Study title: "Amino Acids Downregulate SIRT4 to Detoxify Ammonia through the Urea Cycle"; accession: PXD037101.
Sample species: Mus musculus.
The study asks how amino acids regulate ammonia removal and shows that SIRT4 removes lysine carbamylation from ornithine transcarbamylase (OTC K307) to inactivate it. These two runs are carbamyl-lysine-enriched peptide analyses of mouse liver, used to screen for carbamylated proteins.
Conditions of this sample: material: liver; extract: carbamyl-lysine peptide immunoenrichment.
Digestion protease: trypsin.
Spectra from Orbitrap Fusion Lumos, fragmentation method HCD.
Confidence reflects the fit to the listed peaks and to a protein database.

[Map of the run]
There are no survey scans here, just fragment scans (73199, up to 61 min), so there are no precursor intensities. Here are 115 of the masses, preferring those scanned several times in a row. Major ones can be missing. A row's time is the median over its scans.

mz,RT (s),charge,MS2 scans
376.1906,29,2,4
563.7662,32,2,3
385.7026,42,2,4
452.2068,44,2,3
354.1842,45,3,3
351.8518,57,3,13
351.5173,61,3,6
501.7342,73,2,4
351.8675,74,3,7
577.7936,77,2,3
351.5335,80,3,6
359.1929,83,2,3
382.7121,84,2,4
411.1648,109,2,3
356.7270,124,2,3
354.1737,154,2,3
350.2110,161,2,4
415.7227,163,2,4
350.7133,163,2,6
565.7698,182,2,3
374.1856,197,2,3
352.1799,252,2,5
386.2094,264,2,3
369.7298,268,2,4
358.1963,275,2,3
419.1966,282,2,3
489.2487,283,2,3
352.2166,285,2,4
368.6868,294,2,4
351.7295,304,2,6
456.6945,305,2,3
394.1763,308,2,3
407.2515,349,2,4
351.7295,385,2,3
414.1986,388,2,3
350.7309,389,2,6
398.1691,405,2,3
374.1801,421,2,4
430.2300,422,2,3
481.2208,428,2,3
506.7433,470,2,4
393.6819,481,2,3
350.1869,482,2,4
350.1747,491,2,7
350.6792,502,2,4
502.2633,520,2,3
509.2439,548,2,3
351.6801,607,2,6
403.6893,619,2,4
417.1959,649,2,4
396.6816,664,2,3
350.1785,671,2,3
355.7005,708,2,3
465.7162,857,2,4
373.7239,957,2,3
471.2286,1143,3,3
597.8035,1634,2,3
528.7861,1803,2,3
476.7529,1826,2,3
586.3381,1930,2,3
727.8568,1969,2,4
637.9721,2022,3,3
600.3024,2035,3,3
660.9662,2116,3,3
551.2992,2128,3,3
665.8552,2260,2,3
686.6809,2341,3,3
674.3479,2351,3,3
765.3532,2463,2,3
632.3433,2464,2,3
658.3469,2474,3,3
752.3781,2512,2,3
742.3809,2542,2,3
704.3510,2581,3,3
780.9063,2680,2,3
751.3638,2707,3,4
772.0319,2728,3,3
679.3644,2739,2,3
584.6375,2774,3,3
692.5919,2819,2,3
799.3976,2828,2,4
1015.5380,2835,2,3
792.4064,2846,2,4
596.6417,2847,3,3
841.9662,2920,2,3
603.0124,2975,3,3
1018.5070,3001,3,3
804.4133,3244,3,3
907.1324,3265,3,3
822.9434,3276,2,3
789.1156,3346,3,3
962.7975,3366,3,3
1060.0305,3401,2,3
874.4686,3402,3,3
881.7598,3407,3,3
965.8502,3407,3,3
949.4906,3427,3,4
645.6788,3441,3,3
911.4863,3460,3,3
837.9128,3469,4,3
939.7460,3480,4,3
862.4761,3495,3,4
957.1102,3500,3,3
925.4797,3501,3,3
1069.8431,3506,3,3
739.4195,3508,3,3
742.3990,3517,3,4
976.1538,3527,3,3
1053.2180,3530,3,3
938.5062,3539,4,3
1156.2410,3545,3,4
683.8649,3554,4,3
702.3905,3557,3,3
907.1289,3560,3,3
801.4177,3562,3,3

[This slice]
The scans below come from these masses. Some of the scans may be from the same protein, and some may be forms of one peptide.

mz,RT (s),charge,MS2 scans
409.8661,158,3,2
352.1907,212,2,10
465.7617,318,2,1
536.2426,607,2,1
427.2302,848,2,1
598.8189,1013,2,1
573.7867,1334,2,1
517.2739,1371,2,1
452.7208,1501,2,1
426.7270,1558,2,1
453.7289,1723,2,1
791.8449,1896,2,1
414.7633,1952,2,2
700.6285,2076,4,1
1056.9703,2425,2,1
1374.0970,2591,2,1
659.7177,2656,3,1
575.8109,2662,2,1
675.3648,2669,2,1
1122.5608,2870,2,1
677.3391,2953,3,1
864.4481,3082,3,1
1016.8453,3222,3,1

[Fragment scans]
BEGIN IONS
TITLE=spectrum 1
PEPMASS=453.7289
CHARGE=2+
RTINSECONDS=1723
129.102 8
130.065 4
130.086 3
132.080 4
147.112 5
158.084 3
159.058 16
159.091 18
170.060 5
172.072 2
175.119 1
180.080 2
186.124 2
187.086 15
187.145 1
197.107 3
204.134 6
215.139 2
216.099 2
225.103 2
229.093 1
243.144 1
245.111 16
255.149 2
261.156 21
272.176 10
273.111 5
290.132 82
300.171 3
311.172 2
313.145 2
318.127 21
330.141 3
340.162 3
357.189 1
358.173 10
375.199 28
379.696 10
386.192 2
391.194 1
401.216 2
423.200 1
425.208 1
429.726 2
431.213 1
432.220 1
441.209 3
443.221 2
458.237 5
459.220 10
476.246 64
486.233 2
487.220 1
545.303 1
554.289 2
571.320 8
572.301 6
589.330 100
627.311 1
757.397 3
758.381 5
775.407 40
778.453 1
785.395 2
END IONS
Proposed peptides:
1) MWITNGGK - confident
Source protein: Medium-chain specific acyl-CoA dehydrogenase, mitochondrial (Acadm, P45952)
Annotated peaks: y1 = 147.112; y2 = 204.134; y3 = 261.156; y4 = 375.199; y5 = 476.246; y6 = 589.330; y7 = 775.407; b2 = 318.127; b3 = 431.213; y1-H2O = 129.102; y1-NH3 = 130.086; y2-H2O = 186.124; y3-H2O = 243.144; y4-H2O = 357.189; y4-NH3 = 358.173; y5-H2O = 458.237; y5-NH3 = 459.220; y6-H2O = 571.320; y6-NH3 = 572.301; y7-H2O = 757.397; y7-NH3 = 758.381; y7-NH3²⁺ = 379.696; a2 = 290.132; int(NG) = 172.072; int(IT-CO) = 187.145; int(IT) = 215.139; int(TN) = 216.099; int(NGG) = 229.093; int(WI-CO) = 272.176; int(WI) = 300.171; int(TNGG) = 330.141; int(WIT) = 401.216; imm(W) = 159.091

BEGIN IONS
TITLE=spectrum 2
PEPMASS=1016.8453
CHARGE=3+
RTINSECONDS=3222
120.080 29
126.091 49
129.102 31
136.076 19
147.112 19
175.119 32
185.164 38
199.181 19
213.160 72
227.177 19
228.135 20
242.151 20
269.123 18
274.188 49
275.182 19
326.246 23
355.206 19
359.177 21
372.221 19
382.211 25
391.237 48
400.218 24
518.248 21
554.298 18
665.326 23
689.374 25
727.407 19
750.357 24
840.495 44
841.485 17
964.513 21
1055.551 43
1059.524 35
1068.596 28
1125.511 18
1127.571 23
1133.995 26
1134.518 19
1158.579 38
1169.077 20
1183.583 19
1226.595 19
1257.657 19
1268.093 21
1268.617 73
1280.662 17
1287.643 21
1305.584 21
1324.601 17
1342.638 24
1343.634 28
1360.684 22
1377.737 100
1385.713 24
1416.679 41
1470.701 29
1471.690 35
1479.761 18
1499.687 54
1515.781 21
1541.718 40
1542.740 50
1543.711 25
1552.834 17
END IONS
Proposed peptides:
1) LGGTALAQC(cam)FSQ(deam)LGEHPPDLDLPENLVR - likely
2) LGGTALAQ(deam)C(cam)FSQLGEHPPDLDLPENLVR - unlikely
The fragments leave the site open.
Source protein: Phosphoribosylformylglycinamidine synthase (Pfas, Q5SUR0), if the peptide is right
Annotated peaks (best match): y1 = 175.119; y2 = 274.188; y6 = 727.407; y7 = 840.495; y9 = 1068.596; y11 = 1280.662; y12 = 1377.737; y12²⁺ = 689.374; y20²⁺ = 1169.077; y22²⁺ = 1268.617; y24²⁺ = 1360.684; b3 = 228.135; b5 = 400.218; y6-H2O²⁺ = 355.206; b5-H2O = 382.211; imm(F) = 120.080

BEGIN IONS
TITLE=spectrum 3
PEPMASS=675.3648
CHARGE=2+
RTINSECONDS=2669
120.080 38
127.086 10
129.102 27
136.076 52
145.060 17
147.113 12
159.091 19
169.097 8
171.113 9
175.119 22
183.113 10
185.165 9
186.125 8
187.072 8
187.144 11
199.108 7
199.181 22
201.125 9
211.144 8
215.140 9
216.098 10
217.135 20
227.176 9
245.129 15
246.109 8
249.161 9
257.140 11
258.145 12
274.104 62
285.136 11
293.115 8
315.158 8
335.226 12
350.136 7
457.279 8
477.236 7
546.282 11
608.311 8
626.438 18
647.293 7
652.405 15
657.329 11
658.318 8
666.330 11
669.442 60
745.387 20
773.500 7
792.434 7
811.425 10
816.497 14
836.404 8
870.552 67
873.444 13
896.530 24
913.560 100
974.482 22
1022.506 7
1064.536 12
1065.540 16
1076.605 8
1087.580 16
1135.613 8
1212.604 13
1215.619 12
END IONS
Proposed peptides:
1) SGEYPFPLIK(carb)R - probable
Source protein: Medium-chain specific acyl-CoA dehydrogenase, mitochondrial (Acadm, P45952)
Annotated peaks: y1 = 175.119; y5 = 669.442; y5²⁺ = 335.226; y6 = 816.497; y7 = 913.560; y7²⁺ = 457.279; y8 = 1076.605; b2 = 145.060; b3 = 274.104; y5-NH3 = 652.405; y7-NH3 = 896.530; a3 = 246.109; int(GE) = 187.072; int(LI-CO) = 199.181; int(PL) = 211.144; int(PF-CO) = 217.135; int(LI) = 227.176; int(PF) = 245.129; int(EY) = 293.115; int(GEY) = 350.136; imm(F) = 120.080; imm(Y) = 136.076

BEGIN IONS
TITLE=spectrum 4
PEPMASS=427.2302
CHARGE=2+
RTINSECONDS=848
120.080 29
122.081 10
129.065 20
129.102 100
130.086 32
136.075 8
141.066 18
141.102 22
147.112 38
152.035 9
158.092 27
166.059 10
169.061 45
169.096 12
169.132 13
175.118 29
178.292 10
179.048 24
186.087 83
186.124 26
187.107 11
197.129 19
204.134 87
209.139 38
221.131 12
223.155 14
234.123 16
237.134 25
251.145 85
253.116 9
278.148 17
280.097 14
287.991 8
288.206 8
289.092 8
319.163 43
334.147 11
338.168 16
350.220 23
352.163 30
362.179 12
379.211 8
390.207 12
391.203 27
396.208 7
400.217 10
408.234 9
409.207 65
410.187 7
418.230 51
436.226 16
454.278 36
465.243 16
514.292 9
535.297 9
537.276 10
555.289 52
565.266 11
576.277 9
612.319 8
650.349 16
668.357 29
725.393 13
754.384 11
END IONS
Proposed peptides:
1) GQLHVDGK - confident
Source protein: Phosphoribosylformylglycinamidine synthase (Pfas, Q5SUR0)
Annotated peaks: y1 = 147.112; y2 = 204.134; y3 = 319.163; y4 = 418.230; y5 = 555.289; y5²⁺ = 278.148; b2 = 186.087; b4 = 436.226; b5 = 535.297; y1-H2O = 129.102; y1-NH3 = 130.086; y2-H2O = 186.124; y2-NH3 = 187.107; y4-H2O = 400.217; y5-H2O = 537.276; y7-NH3²⁺ = 390.207; b2-NH3 = 169.061; a2 = 158.092; a4 = 408.234; int(LHV) = 350.220; int(HVD) = 352.163; int(QLH) = 379.211; int(LHVD) = 465.243

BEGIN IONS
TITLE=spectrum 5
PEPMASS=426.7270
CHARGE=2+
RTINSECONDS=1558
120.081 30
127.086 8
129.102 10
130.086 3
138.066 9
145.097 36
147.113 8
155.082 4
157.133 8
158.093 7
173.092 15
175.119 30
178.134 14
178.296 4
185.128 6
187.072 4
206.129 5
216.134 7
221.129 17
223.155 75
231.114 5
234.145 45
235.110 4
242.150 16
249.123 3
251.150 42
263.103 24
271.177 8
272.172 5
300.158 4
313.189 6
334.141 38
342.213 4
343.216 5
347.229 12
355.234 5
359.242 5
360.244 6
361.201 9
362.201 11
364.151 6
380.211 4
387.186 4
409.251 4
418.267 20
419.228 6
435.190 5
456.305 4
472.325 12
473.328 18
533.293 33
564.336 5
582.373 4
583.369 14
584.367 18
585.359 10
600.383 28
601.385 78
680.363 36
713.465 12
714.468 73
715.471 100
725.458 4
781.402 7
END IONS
Proposed peptides:
1) ATFDAISK - confident
Source protein: Small ribosomal subunit protein uS5 (Rps2, P25444)
Annotated peaks: y1 = 147.113; y2 = 234.145; y3 = 347.229; y4 = 418.267; y5 = 533.293; y6 = 680.363; y7 = 781.402; b2 = 173.092; b4 = 435.190; y1-H2O = 129.102; y1-NH3 = 130.086; y2-H2O = 216.134; b2-H2O = 155.082; a2 = 145.097; int(FDA) = 334.141; int(TFD) = 364.151; int(DAIS) = 387.186; imm(F) = 120.081

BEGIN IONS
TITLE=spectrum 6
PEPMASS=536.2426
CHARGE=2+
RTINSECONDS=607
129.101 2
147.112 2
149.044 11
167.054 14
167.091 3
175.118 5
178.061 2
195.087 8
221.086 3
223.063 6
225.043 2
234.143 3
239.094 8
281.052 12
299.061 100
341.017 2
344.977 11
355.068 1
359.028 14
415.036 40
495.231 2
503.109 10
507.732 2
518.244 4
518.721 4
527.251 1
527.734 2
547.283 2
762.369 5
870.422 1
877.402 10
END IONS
Proposed peptides:
1) GHDNTGVTDR - probable
Source protein: Peroxisomal ATPase PEX1 (Pex1, Q5BL07)
Annotated peaks: y1 = 175.118; y5 = 547.283; y7 = 762.369; y8 = 877.402; y9²⁺ = 507.732; b2 = 195.087; a2 = 167.091; precursor-NH3²⁺ = 527.734

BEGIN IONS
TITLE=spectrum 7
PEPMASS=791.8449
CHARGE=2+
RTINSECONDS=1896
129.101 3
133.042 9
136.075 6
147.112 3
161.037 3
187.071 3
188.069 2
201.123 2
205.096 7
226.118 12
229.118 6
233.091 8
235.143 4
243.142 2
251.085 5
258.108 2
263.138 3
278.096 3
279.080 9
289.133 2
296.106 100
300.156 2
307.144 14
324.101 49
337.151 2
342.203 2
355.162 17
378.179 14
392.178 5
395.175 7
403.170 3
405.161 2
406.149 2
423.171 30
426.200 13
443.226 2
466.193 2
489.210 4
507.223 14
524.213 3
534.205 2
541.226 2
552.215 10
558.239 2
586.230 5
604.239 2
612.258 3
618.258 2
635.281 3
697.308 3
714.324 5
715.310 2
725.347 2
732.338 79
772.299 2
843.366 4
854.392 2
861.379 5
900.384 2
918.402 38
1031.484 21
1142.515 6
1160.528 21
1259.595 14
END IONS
Proposed peptides:
1) C(cam)YVELGEPQEAC(cam)K - confident
Source protein: Regulator of microtubule dynamics protein 2 (Rmdn2, Q8BSE0)
Annotated peaks: y1 = 147.112; y2 = 307.144; y3 = 378.179; y4 = 507.223; y5 = 635.281; y6 = 732.338; y7 = 861.379; y8 = 918.402; y9 = 1031.484; y10 = 1160.528; y11 = 1259.595; b2 = 324.101; b3 = 423.171; b4 = 552.215; y1-H2O = 129.101; y2-H2O = 289.133; y4-H2O = 489.210; y5-NH3 = 618.258; y6-H2O = 714.324; y6-NH3 = 715.310; y7-H2O = 843.366; y8-H2O = 900.384; y10-H2O = 1142.515; b3-H2O = 405.161; b4-H2O = 534.205; a1 = 133.042; a2 = 296.106; a3 = 395.175; int(GE) = 187.071; int(VE-CO) = 201.123; int(PQ) = 226.118; int(VE) = 229.118; int(YV-CO) = 235.143; int(QE) = 258.108; int(YV) = 263.138; int(ELG) = 300.156; int(EPQ-H2O) = 337.151; int(VEL) = 342.203; int(EPQ) = 355.162; int(PQEA) = 426.200; int(PQEAC(cam)) = 586.230; imm(Y) = 136.075

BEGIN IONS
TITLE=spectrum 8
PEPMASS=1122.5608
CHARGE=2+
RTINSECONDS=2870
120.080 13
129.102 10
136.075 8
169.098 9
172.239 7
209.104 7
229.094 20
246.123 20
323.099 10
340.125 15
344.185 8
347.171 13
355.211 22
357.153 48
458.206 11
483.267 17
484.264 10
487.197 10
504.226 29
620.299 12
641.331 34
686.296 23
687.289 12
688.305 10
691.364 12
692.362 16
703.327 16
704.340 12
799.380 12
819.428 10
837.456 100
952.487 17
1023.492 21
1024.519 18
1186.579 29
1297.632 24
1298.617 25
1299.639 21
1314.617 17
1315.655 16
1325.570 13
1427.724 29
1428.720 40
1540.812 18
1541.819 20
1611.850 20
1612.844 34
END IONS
Proposed peptides: unidentified

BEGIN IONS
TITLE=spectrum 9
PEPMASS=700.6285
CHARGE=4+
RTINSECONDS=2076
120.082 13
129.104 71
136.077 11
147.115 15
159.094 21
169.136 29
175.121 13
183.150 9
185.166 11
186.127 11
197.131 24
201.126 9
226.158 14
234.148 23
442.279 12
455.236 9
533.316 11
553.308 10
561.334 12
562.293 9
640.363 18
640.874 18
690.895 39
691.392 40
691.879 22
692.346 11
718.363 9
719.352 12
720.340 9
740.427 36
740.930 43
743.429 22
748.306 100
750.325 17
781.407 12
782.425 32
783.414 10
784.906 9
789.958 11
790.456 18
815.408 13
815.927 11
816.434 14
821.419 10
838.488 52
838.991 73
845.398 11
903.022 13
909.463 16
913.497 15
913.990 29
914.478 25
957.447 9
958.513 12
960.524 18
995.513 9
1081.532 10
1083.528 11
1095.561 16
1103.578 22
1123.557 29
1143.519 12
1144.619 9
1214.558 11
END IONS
Proposed peptides:
1) SRGPGPTQVDGAPVVTGTPVGTLERPPR selected as M+1 - probable
Source protein: Phosphoinositide 3-kinase adapter protein 1 (Pik3ap1, Q9EQ32)
Annotated peaks: y1 = 175.121; y10²⁺ = 561.334; y12²⁺ = 640.363; y13²⁺ = 690.895; y14²⁺ = 740.427; y15²⁺ = 789.958; y16²⁺ = 838.488; b5 = 455.236; b8 = 781.407; b10 = 995.513; b12 = 1123.557; b12²⁺ = 562.293; a12 = 1095.561; y13²⁺ 13C = 691.392; y14²⁺ 13C = 740.930; y15²⁺ 13C = 790.456; y16²⁺ 13C = 838.991

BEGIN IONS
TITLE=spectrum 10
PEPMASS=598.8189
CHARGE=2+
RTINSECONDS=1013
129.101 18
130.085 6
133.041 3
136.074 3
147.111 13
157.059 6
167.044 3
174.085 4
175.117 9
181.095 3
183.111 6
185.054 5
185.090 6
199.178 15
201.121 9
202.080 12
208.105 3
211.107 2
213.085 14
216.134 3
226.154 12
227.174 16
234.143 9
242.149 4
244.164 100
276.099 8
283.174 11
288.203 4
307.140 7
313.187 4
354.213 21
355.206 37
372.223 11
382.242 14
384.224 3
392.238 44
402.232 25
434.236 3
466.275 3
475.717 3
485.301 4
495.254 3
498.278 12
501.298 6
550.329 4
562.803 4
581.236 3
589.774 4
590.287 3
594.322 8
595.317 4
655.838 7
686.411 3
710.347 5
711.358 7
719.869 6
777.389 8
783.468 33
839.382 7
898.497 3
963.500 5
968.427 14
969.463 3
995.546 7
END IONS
Proposed peptides:
1) SNPDPK(cam)VPASK - probable
Source protein: Medium-chain specific acyl-CoA dehydrogenase, mitochondrial (Acadm, P45952)
Annotated peaks: y1 = 147.111; y2 = 234.143; y4 = 402.232; y5 = 501.298; y6 = 686.411; y7 = 783.468; y7²⁺ = 392.238; y8 = 898.497; y9 = 995.546; y9²⁺ = 498.278; b2 = 202.080; y1-H2O = 129.101; y1-NH3 = 130.085; y2-H2O = 216.134; y4-H2O = 384.224; y5-H2O²⁺ = 242.149; b2-NH3 = 185.054; b7-H2O = 777.389; a2 = 174.085; int(PK(cam)V) = 382.242; int(PDPK(cam)) = 495.254; int(PK(cam)VPA) = 550.329; int(PDPK(cam)V) = 594.322

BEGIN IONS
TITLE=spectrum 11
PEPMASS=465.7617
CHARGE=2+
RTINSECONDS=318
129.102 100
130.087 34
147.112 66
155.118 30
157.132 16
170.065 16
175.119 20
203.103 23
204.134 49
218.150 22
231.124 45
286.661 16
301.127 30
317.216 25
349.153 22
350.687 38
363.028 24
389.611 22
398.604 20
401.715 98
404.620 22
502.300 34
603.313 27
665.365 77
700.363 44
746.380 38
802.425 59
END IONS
Proposed peptides:
1) KHYANIGK - confident
Source protein: Regulator of microtubule dynamics protein 2 (Rmdn2, Q8BSE0)
Annotated peaks: y1 = 147.112; y2 = 204.134; y3 = 317.216; y5 = 502.300; y6 = 665.365; y7 = 802.425; y7²⁺ = 401.715; y1-H2O = 129.102; y1-NH3 = 130.087; int(YAN) = 349.153

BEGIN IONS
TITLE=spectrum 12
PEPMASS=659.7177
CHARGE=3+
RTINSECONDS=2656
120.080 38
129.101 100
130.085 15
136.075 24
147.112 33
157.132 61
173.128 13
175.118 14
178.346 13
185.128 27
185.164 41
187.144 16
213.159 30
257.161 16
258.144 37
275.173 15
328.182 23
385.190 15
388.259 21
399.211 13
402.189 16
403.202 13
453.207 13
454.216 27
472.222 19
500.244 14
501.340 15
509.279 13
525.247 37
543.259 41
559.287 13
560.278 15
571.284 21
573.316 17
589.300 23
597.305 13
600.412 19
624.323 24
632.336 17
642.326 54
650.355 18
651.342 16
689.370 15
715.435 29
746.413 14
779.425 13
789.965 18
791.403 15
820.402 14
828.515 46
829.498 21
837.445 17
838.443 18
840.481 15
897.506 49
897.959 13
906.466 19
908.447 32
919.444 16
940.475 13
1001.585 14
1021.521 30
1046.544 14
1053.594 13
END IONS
Proposed peptides:
1) ALNTHIEELKLDVLLQK - confident
Source protein: Regulator of microtubule dynamics protein 2 (Rmdn2, Q8BSE0)
Annotated peaks: y1 = 147.112; y2 = 275.173; y3 = 388.259; y4 = 501.340; y5 = 600.412; y6 = 715.435; y7 = 828.515; b2 = 185.128; b6 = 650.355; b8 = 908.447; b9 = 1021.521; b12²⁺ = 689.370; y1-H2O = 129.101; y1-NH3 = 130.085; y2-H2O = 257.161; y2-NH3 = 258.144; a2 = 157.132

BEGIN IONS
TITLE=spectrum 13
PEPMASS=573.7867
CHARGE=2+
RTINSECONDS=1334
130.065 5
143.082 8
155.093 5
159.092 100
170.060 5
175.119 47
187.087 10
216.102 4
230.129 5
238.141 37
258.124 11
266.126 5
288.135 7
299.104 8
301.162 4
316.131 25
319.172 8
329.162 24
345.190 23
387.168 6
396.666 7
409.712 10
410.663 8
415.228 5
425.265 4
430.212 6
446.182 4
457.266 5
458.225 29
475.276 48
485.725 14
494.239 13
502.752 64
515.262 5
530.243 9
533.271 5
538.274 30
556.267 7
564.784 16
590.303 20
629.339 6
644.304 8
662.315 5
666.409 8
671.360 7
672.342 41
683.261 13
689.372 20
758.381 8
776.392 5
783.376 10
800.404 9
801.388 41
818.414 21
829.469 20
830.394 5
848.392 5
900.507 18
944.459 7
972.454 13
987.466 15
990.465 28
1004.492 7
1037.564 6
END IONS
Proposed peptides: no peptide assigned

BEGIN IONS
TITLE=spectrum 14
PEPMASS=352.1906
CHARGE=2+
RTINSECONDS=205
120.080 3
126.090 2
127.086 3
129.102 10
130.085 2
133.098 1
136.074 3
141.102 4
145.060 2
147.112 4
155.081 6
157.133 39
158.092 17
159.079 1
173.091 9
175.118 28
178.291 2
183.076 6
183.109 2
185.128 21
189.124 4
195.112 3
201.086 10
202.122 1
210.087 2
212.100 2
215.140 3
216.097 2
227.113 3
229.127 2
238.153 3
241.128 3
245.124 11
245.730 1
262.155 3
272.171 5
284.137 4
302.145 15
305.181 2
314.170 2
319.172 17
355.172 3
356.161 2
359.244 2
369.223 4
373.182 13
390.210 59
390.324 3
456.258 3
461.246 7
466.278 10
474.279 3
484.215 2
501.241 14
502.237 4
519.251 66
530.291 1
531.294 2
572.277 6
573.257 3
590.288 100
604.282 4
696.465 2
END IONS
Proposed peptides:
1) IAEAGSR - confident
Source protein: Catenin alpha-1 (Ctnna1, P26231) (or a close relative)
Annotated peaks: y1 = 175.118; y3 = 319.172; y4 = 390.210; y5 = 519.251; y6 = 590.288; b2 = 185.128; b3 = 314.170; y1-NH3 = 158.092; y2-NH3 = 245.124; y3-NH3 = 302.145; y4-NH3 = 373.182; y5-H2O = 501.241; y6-H2O = 572.277; y6-NH3 = 573.257; a2 = 157.133; int(GS) = 145.060; int(AE-CO) = 173.091; int(AE-H2O) = 183.076; int(AE) = 201.086; int(AGS) = 216.097

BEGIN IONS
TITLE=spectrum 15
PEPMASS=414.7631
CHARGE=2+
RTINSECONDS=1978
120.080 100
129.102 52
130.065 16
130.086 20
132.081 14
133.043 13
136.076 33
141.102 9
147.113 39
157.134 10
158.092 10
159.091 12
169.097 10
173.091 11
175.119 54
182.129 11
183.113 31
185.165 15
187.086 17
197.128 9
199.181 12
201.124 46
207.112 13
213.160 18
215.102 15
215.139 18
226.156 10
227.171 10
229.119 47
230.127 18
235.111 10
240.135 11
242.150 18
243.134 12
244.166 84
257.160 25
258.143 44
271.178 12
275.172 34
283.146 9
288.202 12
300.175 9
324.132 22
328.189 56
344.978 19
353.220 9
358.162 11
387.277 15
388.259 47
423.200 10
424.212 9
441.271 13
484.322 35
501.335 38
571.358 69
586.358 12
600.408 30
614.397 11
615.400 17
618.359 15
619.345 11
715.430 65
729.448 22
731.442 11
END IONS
Relative to scan 12, this peptide measures about 1148.62 Da lighter. Recurring here: that scan's y1, y2, y3, y4, y5 and y6.
Proposed peptides:
1) LDVLLQK - confident
Source protein: Regulator of microtubule dynamics protein 2 (Rmdn2, Q8BSE0)
Annotated peaks: y1 = 147.113; y2 = 275.172; y3 = 388.259; y4 = 501.335; y5 = 600.408; y6 = 715.430; b2 = 229.119; b3 = 328.189; b4 = 441.271; y1-H2O = 129.102; y1-NH3 = 130.086; y2-H2O = 257.160; y2-NH3 = 258.143; y4-NH3 = 484.322; a2 = 201.124

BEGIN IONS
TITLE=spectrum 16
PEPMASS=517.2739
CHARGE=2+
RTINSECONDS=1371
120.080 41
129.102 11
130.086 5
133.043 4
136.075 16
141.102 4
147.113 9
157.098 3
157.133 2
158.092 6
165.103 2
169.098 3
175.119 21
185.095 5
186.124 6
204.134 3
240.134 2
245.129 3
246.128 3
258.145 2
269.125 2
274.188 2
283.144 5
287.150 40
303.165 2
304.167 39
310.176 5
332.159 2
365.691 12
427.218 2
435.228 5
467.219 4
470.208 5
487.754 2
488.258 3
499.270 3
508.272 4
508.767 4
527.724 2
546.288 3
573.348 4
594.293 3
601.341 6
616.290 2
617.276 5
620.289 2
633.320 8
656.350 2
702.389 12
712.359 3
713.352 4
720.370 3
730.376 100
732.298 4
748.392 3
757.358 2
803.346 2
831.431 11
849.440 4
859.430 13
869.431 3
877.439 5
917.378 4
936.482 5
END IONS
Proposed peptides:
1) FRPSLEER - probable
Source protein: Catenin alpha-1 (Ctnna1, P26231) (or a close relative)
Annotated peaks: y1 = 175.119; y2 = 304.167; y4 = 546.288; y5 = 633.320; b4 = 488.258; b5 = 601.341; b6 = 730.376; b6²⁺ = 365.691; b7 = 859.430; y1-NH3 = 158.092; y5-NH3 = 616.290; y6-H2O = 712.359; y7-NH3 = 869.431; y7-NH3²⁺ = 435.228; b2-NH3 = 287.150; b6-NH3 = 713.352; a5 = 573.348; a6 = 702.389; a7 = 831.431; precursor-H2O²⁺ = 508.272; precursor-NH3²⁺ = 508.767; int(PSLE) = 427.218; imm(F) = 120.080

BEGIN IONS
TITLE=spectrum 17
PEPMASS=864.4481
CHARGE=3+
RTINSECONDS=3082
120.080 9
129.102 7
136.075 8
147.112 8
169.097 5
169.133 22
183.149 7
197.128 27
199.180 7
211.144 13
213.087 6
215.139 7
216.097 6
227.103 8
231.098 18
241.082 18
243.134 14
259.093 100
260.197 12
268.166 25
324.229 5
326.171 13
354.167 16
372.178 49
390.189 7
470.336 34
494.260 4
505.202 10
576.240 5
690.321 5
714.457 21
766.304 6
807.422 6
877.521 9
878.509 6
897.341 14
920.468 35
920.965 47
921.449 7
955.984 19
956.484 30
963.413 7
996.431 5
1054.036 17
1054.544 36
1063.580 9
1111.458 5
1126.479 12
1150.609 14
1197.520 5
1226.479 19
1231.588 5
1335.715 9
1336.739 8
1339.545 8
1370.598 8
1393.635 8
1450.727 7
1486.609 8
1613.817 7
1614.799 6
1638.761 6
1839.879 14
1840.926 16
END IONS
Proposed peptides:
1) EEIIPVAPEYDK(cam)SGEYPFPLIK - probable
Source protein: Medium-chain specific acyl-CoA dehydrogenase, mitochondrial (Acadm, P45952)
Annotated peaks: y1 = 147.112; y2 = 260.197; y4 = 470.336; y6 = 714.457; y7 = 877.521; y9 = 1063.580; y10 = 1150.609; y11 = 1335.715; y13 = 1613.817; y13²⁺ = 807.422; y15²⁺ = 920.468; y16²⁺ = 955.984; y18²⁺ = 1054.036; b2 = 259.093; b3 = 372.178; y1-H2O = 129.102; b2-H2O = 241.082; b3-H2O = 354.167; a2 = 231.098; int(AP) = 169.097; int(PV-CO) = 169.133; int(IP-CO) = 183.149; int(PV) = 197.128; int(IP) = 211.144; int(EI-CO) = 215.139; int(PE) = 227.103; int(EI) = 243.134; int(PVA) = 268.166; int(IIP) = 324.229; int(PVAPE) = 494.260; imm(F) = 120.080; imm(Y) = 136.075; y15²⁺ 13C = 920.965; y16²⁺ 13C = 956.484; y18²⁺ 13C = 1054.544

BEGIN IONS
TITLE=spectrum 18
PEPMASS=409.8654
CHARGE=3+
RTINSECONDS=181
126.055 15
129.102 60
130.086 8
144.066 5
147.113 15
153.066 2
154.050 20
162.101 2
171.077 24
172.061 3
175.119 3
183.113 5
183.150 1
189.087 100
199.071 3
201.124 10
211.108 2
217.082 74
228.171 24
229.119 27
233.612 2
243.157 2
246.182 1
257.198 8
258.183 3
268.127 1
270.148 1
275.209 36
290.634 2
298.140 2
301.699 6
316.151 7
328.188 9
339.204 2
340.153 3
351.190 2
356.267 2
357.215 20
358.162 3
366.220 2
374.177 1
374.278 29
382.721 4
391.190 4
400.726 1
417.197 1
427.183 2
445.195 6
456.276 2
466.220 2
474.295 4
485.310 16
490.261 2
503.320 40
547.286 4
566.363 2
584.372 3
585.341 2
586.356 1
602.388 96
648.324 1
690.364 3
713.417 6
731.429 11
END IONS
Against scan 6, the neutral mass is about 156.10 Da heavier. Shared peaks include scan 6's y1 and y5. Moved by the same mass: that scan's b2 to 351.190 (b3 here).
Proposed peptides:
1) RGHDNTGVTDR - probable
Source protein: Peroxisomal ATPase PEX1 (Pex1, Q5BL07)
Annotated peaks: y1 = 175.119; y3 = 391.190; y4 = 490.261; y5 = 547.286; y6 = 648.324; b3 = 351.190; b4 = 466.220; b4²⁺ = 233.612; b5²⁺ = 290.634; y6-NH3²⁺ = 316.151
Probable co-eluting peptide: SEVEVKK (2+), giving y1 = 147.113; b2 = 217.082; y2 = 275.209; y3 = 374.278; b4 = 445.195; y4 = 503.320; y5 = 602.388; y6 = 731.429

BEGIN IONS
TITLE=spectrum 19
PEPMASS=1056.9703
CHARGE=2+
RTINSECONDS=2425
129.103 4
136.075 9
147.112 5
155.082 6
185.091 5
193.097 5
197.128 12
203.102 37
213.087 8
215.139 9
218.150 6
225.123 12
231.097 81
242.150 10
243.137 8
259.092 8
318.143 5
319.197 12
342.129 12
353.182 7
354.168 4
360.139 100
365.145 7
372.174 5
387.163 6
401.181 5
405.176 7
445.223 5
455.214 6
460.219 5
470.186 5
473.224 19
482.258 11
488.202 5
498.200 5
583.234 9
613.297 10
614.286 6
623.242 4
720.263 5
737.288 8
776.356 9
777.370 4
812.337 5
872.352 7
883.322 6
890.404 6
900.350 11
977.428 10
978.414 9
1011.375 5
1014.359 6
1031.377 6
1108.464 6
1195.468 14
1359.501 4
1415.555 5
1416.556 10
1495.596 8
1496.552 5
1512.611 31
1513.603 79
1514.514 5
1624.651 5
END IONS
Proposed peptides:
1) TEELQPGYSMSNYMYTAK - confident
Source protein: Regulator of microtubule dynamics protein 2 (Rmdn2, Q8BSE0)
Annotated peaks: y1 = 147.112; y2 = 218.150; y3 = 319.197; y4 = 482.258; y5 = 613.297; y6 = 776.356; y7 = 890.404; y8 = 977.428; y9 = 1108.464; b2 = 231.097; b3 = 360.139; b4 = 473.224; y1-H2O = 129.103; y13-NH3 = 1495.596; y14-NH3²⁺ = 812.337; b2-H2O = 213.087; b3-H2O = 342.129; b4-H2O = 455.214; a2 = 203.102; int(PG) = 155.082; int(LQ) = 242.150; int(EE) = 259.092; int(PGY) = 318.143; int(SNY) = 365.145; int(EEL) = 372.174; int(PGYS) = 405.176; int(PGYSMS) = 623.242; imm(Y) = 136.075

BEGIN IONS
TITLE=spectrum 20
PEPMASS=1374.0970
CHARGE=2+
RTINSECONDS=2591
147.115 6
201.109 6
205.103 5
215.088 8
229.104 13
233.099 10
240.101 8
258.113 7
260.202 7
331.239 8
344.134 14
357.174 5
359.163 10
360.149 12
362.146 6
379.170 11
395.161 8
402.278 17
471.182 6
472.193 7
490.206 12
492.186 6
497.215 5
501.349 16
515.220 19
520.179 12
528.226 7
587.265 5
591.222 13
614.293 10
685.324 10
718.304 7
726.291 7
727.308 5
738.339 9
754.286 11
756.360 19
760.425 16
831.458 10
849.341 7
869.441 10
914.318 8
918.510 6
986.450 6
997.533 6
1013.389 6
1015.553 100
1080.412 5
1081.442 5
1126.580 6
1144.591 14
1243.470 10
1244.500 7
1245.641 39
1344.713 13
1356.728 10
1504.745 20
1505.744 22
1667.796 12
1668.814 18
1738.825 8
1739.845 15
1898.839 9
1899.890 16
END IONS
Proposed peptides:
1) MTEQPMMC(cam)AYC(cam)VTEPSAGSDVAAIK - confident
Source protein: Medium-chain specific acyl-CoA dehydrogenase, mitochondrial (Acadm, P45952)
Annotated peaks: y1 = 147.115; y2 = 260.202; y3 = 331.239; y4 = 402.278; y5 = 501.349; y8 = 760.425; y9 = 831.458; y10 = 918.510; y11 = 1015.553; y12 = 1144.591; y13 = 1245.641; y14 = 1344.713; y15 = 1504.745; y16 = 1667.796; y17 = 1738.825; y18 = 1898.839; b2 = 233.099; b3 = 362.146; b4 = 490.206; b5 = 587.265; b6 = 718.304; b7 = 849.341; b9 = 1080.412; b10 = 1243.470; y11-H2O = 997.533; y12-H2O = 1126.580; b2-H2O = 215.088; b3-H2O = 344.134; b4-H2O = 472.193; a2 = 205.103; int(PM-CO) = 201.109; int(PM) = 229.104; int(EQ-H2O) = 240.101; int(EQ) = 258.113; int(TEQ) = 359.163; int(PMMC(cam)) = 520.179; y15 13C = 1505.744; y16 13C = 1668.814

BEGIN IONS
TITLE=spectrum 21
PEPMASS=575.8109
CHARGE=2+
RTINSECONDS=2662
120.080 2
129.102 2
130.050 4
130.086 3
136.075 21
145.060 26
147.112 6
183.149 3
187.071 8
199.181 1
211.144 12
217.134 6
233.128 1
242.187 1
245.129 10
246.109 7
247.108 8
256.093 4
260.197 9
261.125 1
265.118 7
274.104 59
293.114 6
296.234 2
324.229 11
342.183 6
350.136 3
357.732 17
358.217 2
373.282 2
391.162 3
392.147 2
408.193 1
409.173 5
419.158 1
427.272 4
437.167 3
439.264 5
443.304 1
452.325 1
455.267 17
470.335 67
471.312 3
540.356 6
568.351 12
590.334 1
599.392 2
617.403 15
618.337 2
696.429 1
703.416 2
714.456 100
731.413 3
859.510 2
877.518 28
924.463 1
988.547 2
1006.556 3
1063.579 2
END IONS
Compared with scan 17, this peptide measures about 1440.72 Da lighter. Shared peaks include scan 17's y1, y2, y4, y6, y7 and y9.
Proposed peptides:
1) SGEYPFPLIK - confident
Source protein: Medium-chain specific acyl-CoA dehydrogenase, mitochondrial (Acadm, P45952)
Annotated peaks: y1 = 147.112; y2 = 260.197; y3 = 373.282; y4 = 470.335; y5 = 617.403; y6 = 714.456; y6²⁺ = 357.732; y7 = 877.518; y7²⁺ = 439.264; y8 = 1006.556; y9 = 1063.579; b2 = 145.060; b3 = 274.104; b4 = 437.167; y1-H2O = 129.102; y1-NH3 = 130.086; y2-H2O = 242.187; y4-H2O = 452.325; y8-H2O = 988.547; b3-H2O = 256.093; b4-H2O = 419.158; a3 = 246.109; a4 = 409.173; int(PL-CO) = 183.149; int(GE) = 187.071; int(PL) = 211.144; int(PF-CO) = 217.134; int(YP-CO) = 233.128; int(PF) = 245.129; int(YP) = 261.125; int(EY-CO) = 265.118; int(EY) = 293.114; int(PLI) = 324.229; int(PFP) = 342.183; int(GEY) = 350.136; int(YPF) = 408.193; int(PFPL) = 455.267; int(PFPLI) = 568.351; imm(F) = 120.080; imm(Y) = 136.075

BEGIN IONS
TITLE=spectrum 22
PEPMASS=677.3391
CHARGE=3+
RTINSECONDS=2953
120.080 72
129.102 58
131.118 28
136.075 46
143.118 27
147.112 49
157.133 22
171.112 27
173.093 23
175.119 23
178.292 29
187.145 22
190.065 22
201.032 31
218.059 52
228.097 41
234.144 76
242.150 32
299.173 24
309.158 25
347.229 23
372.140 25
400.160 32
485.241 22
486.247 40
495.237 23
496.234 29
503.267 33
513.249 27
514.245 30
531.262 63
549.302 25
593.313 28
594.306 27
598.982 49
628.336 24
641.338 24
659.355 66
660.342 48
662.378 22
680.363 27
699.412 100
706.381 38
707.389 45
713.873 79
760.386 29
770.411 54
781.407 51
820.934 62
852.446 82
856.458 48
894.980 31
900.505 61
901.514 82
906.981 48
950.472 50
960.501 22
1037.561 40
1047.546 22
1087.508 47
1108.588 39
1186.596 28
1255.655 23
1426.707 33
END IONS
Relative to scan 5, the neutral mass is about 1177.56 Da heavier. Shared peaks include scan 5's y1, y2, y3, y6 and y7.
Proposed peptides:
1) GC(cam)TATLGNFAK(cam)ATFDAISK - probable
Source protein: Small ribosomal subunit protein uS5 (Rps2, P25444)
Annotated peaks: y1 = 147.112; y2 = 234.144; y3 = 347.229; y6 = 680.363; y7 = 781.407; y8 = 852.446; y9 = 1037.561; y10 = 1108.588; y11 = 1255.655; y11²⁺ = 628.336; y13²⁺ = 713.873; y14²⁺ = 770.411; y15²⁺ = 820.934; y16²⁺ = 856.458; y17²⁺ = 906.981; b2 = 218.059; y1-H2O = 129.102; a2 = 190.065; imm(F) = 120.080

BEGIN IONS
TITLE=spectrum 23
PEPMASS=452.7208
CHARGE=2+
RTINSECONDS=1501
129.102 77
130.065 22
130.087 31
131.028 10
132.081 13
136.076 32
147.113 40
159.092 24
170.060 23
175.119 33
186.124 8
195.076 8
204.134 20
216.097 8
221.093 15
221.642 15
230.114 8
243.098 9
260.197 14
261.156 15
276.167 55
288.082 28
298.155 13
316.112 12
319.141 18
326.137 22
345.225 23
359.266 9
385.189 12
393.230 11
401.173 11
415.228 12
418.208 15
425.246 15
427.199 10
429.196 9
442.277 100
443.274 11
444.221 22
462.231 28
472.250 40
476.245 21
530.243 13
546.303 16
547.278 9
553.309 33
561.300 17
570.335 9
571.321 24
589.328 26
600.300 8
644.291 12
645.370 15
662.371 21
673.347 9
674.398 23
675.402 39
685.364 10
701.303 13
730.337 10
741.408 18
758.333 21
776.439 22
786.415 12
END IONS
Proposed peptides: no reliable match

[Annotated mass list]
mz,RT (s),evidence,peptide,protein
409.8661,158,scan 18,RGHDNTGVTDR,Pex1
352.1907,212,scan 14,IAEAGSR,Ctnna1 (or a close relative)
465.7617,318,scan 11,KHYANIGK,Rmdn2
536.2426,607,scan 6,GHDNTGVTDR,Pex1
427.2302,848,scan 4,GQLHVDGK,Pfas
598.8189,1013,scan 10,SNPDPK(cam)VPASK,Acadm
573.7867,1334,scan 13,unknown,-
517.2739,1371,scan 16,FRPSLEER,Ctnna1 (or a close relative)
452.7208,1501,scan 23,unknown,-
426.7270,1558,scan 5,ATFDAISK,Rps2
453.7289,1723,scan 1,MWITNGGK,Acadm
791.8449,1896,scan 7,C(cam)YVELGEPQEAC(cam)K,Rmdn2
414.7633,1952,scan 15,LDVLLQK,Rmdn2
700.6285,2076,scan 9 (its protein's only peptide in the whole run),SRGPGPTQVDGAPVVTGTPVGTLERPPR selected as M+1,Pik3ap1 (rests on one peptide)
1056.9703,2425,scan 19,TEELQPGYSMSNYMYTAK,Rmdn2
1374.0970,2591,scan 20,MTEQPMMC(cam)AYC(cam)VTEPSAGSDVAAIK,Acadm
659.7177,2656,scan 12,ALNTHIEELKLDVLLQK,Rmdn2
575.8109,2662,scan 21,SGEYPFPLIK,Acadm
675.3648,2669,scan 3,SGEYPFPLIK(carb)R,Acadm
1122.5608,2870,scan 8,unknown,-
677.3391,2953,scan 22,GC(cam)TATLGNFAK(cam)ATFDAISK,Rps2
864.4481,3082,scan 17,EEIIPVAPEYDK(cam)SGEYPFPLIK,Acadm
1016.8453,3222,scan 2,LGGTALAQC(cam)FSQ(deam)LGEHPPDLDLPENLVR (uncertain),"Pfas, if the peptide is right"

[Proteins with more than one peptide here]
- Scans 1, 3, 10, 17, 20 and 21: 6 peptides of Medium-chain specific acyl-CoA dehydrogenase, mitochondrial (Acadm, P45952). These scans cover residues 58-80, 149-173, 190-197 and 207-217 of its 421 residues.
- Scans 5 and 22: 2 peptides of Small ribosomal subunit protein uS5 (Rps2, P25444). These scans cover residues 228-246 of its 293 residues.
- Scans 6 and 18: 2 peptides of Peroxisomal ATPase PEX1 (Pex1, Q5BL07). These scans cover residues 950-960 of its 1284 residues.
- Scans 7, 11, 12, 15 and 19: 5 peptides of Regulator of microtubule dynamics protein 2 (Rmdn2, Q8BSE0). These scans cover residues 169-185, 238-245 and 349-379 of its 410 residues.
- Scans 14 and 16: 2 peptides of Catenin alpha-1 (Ctnna1, P26231). These scans cover residues 301-308 and 749-755 of its 906 residues. Each could also come from a close relative.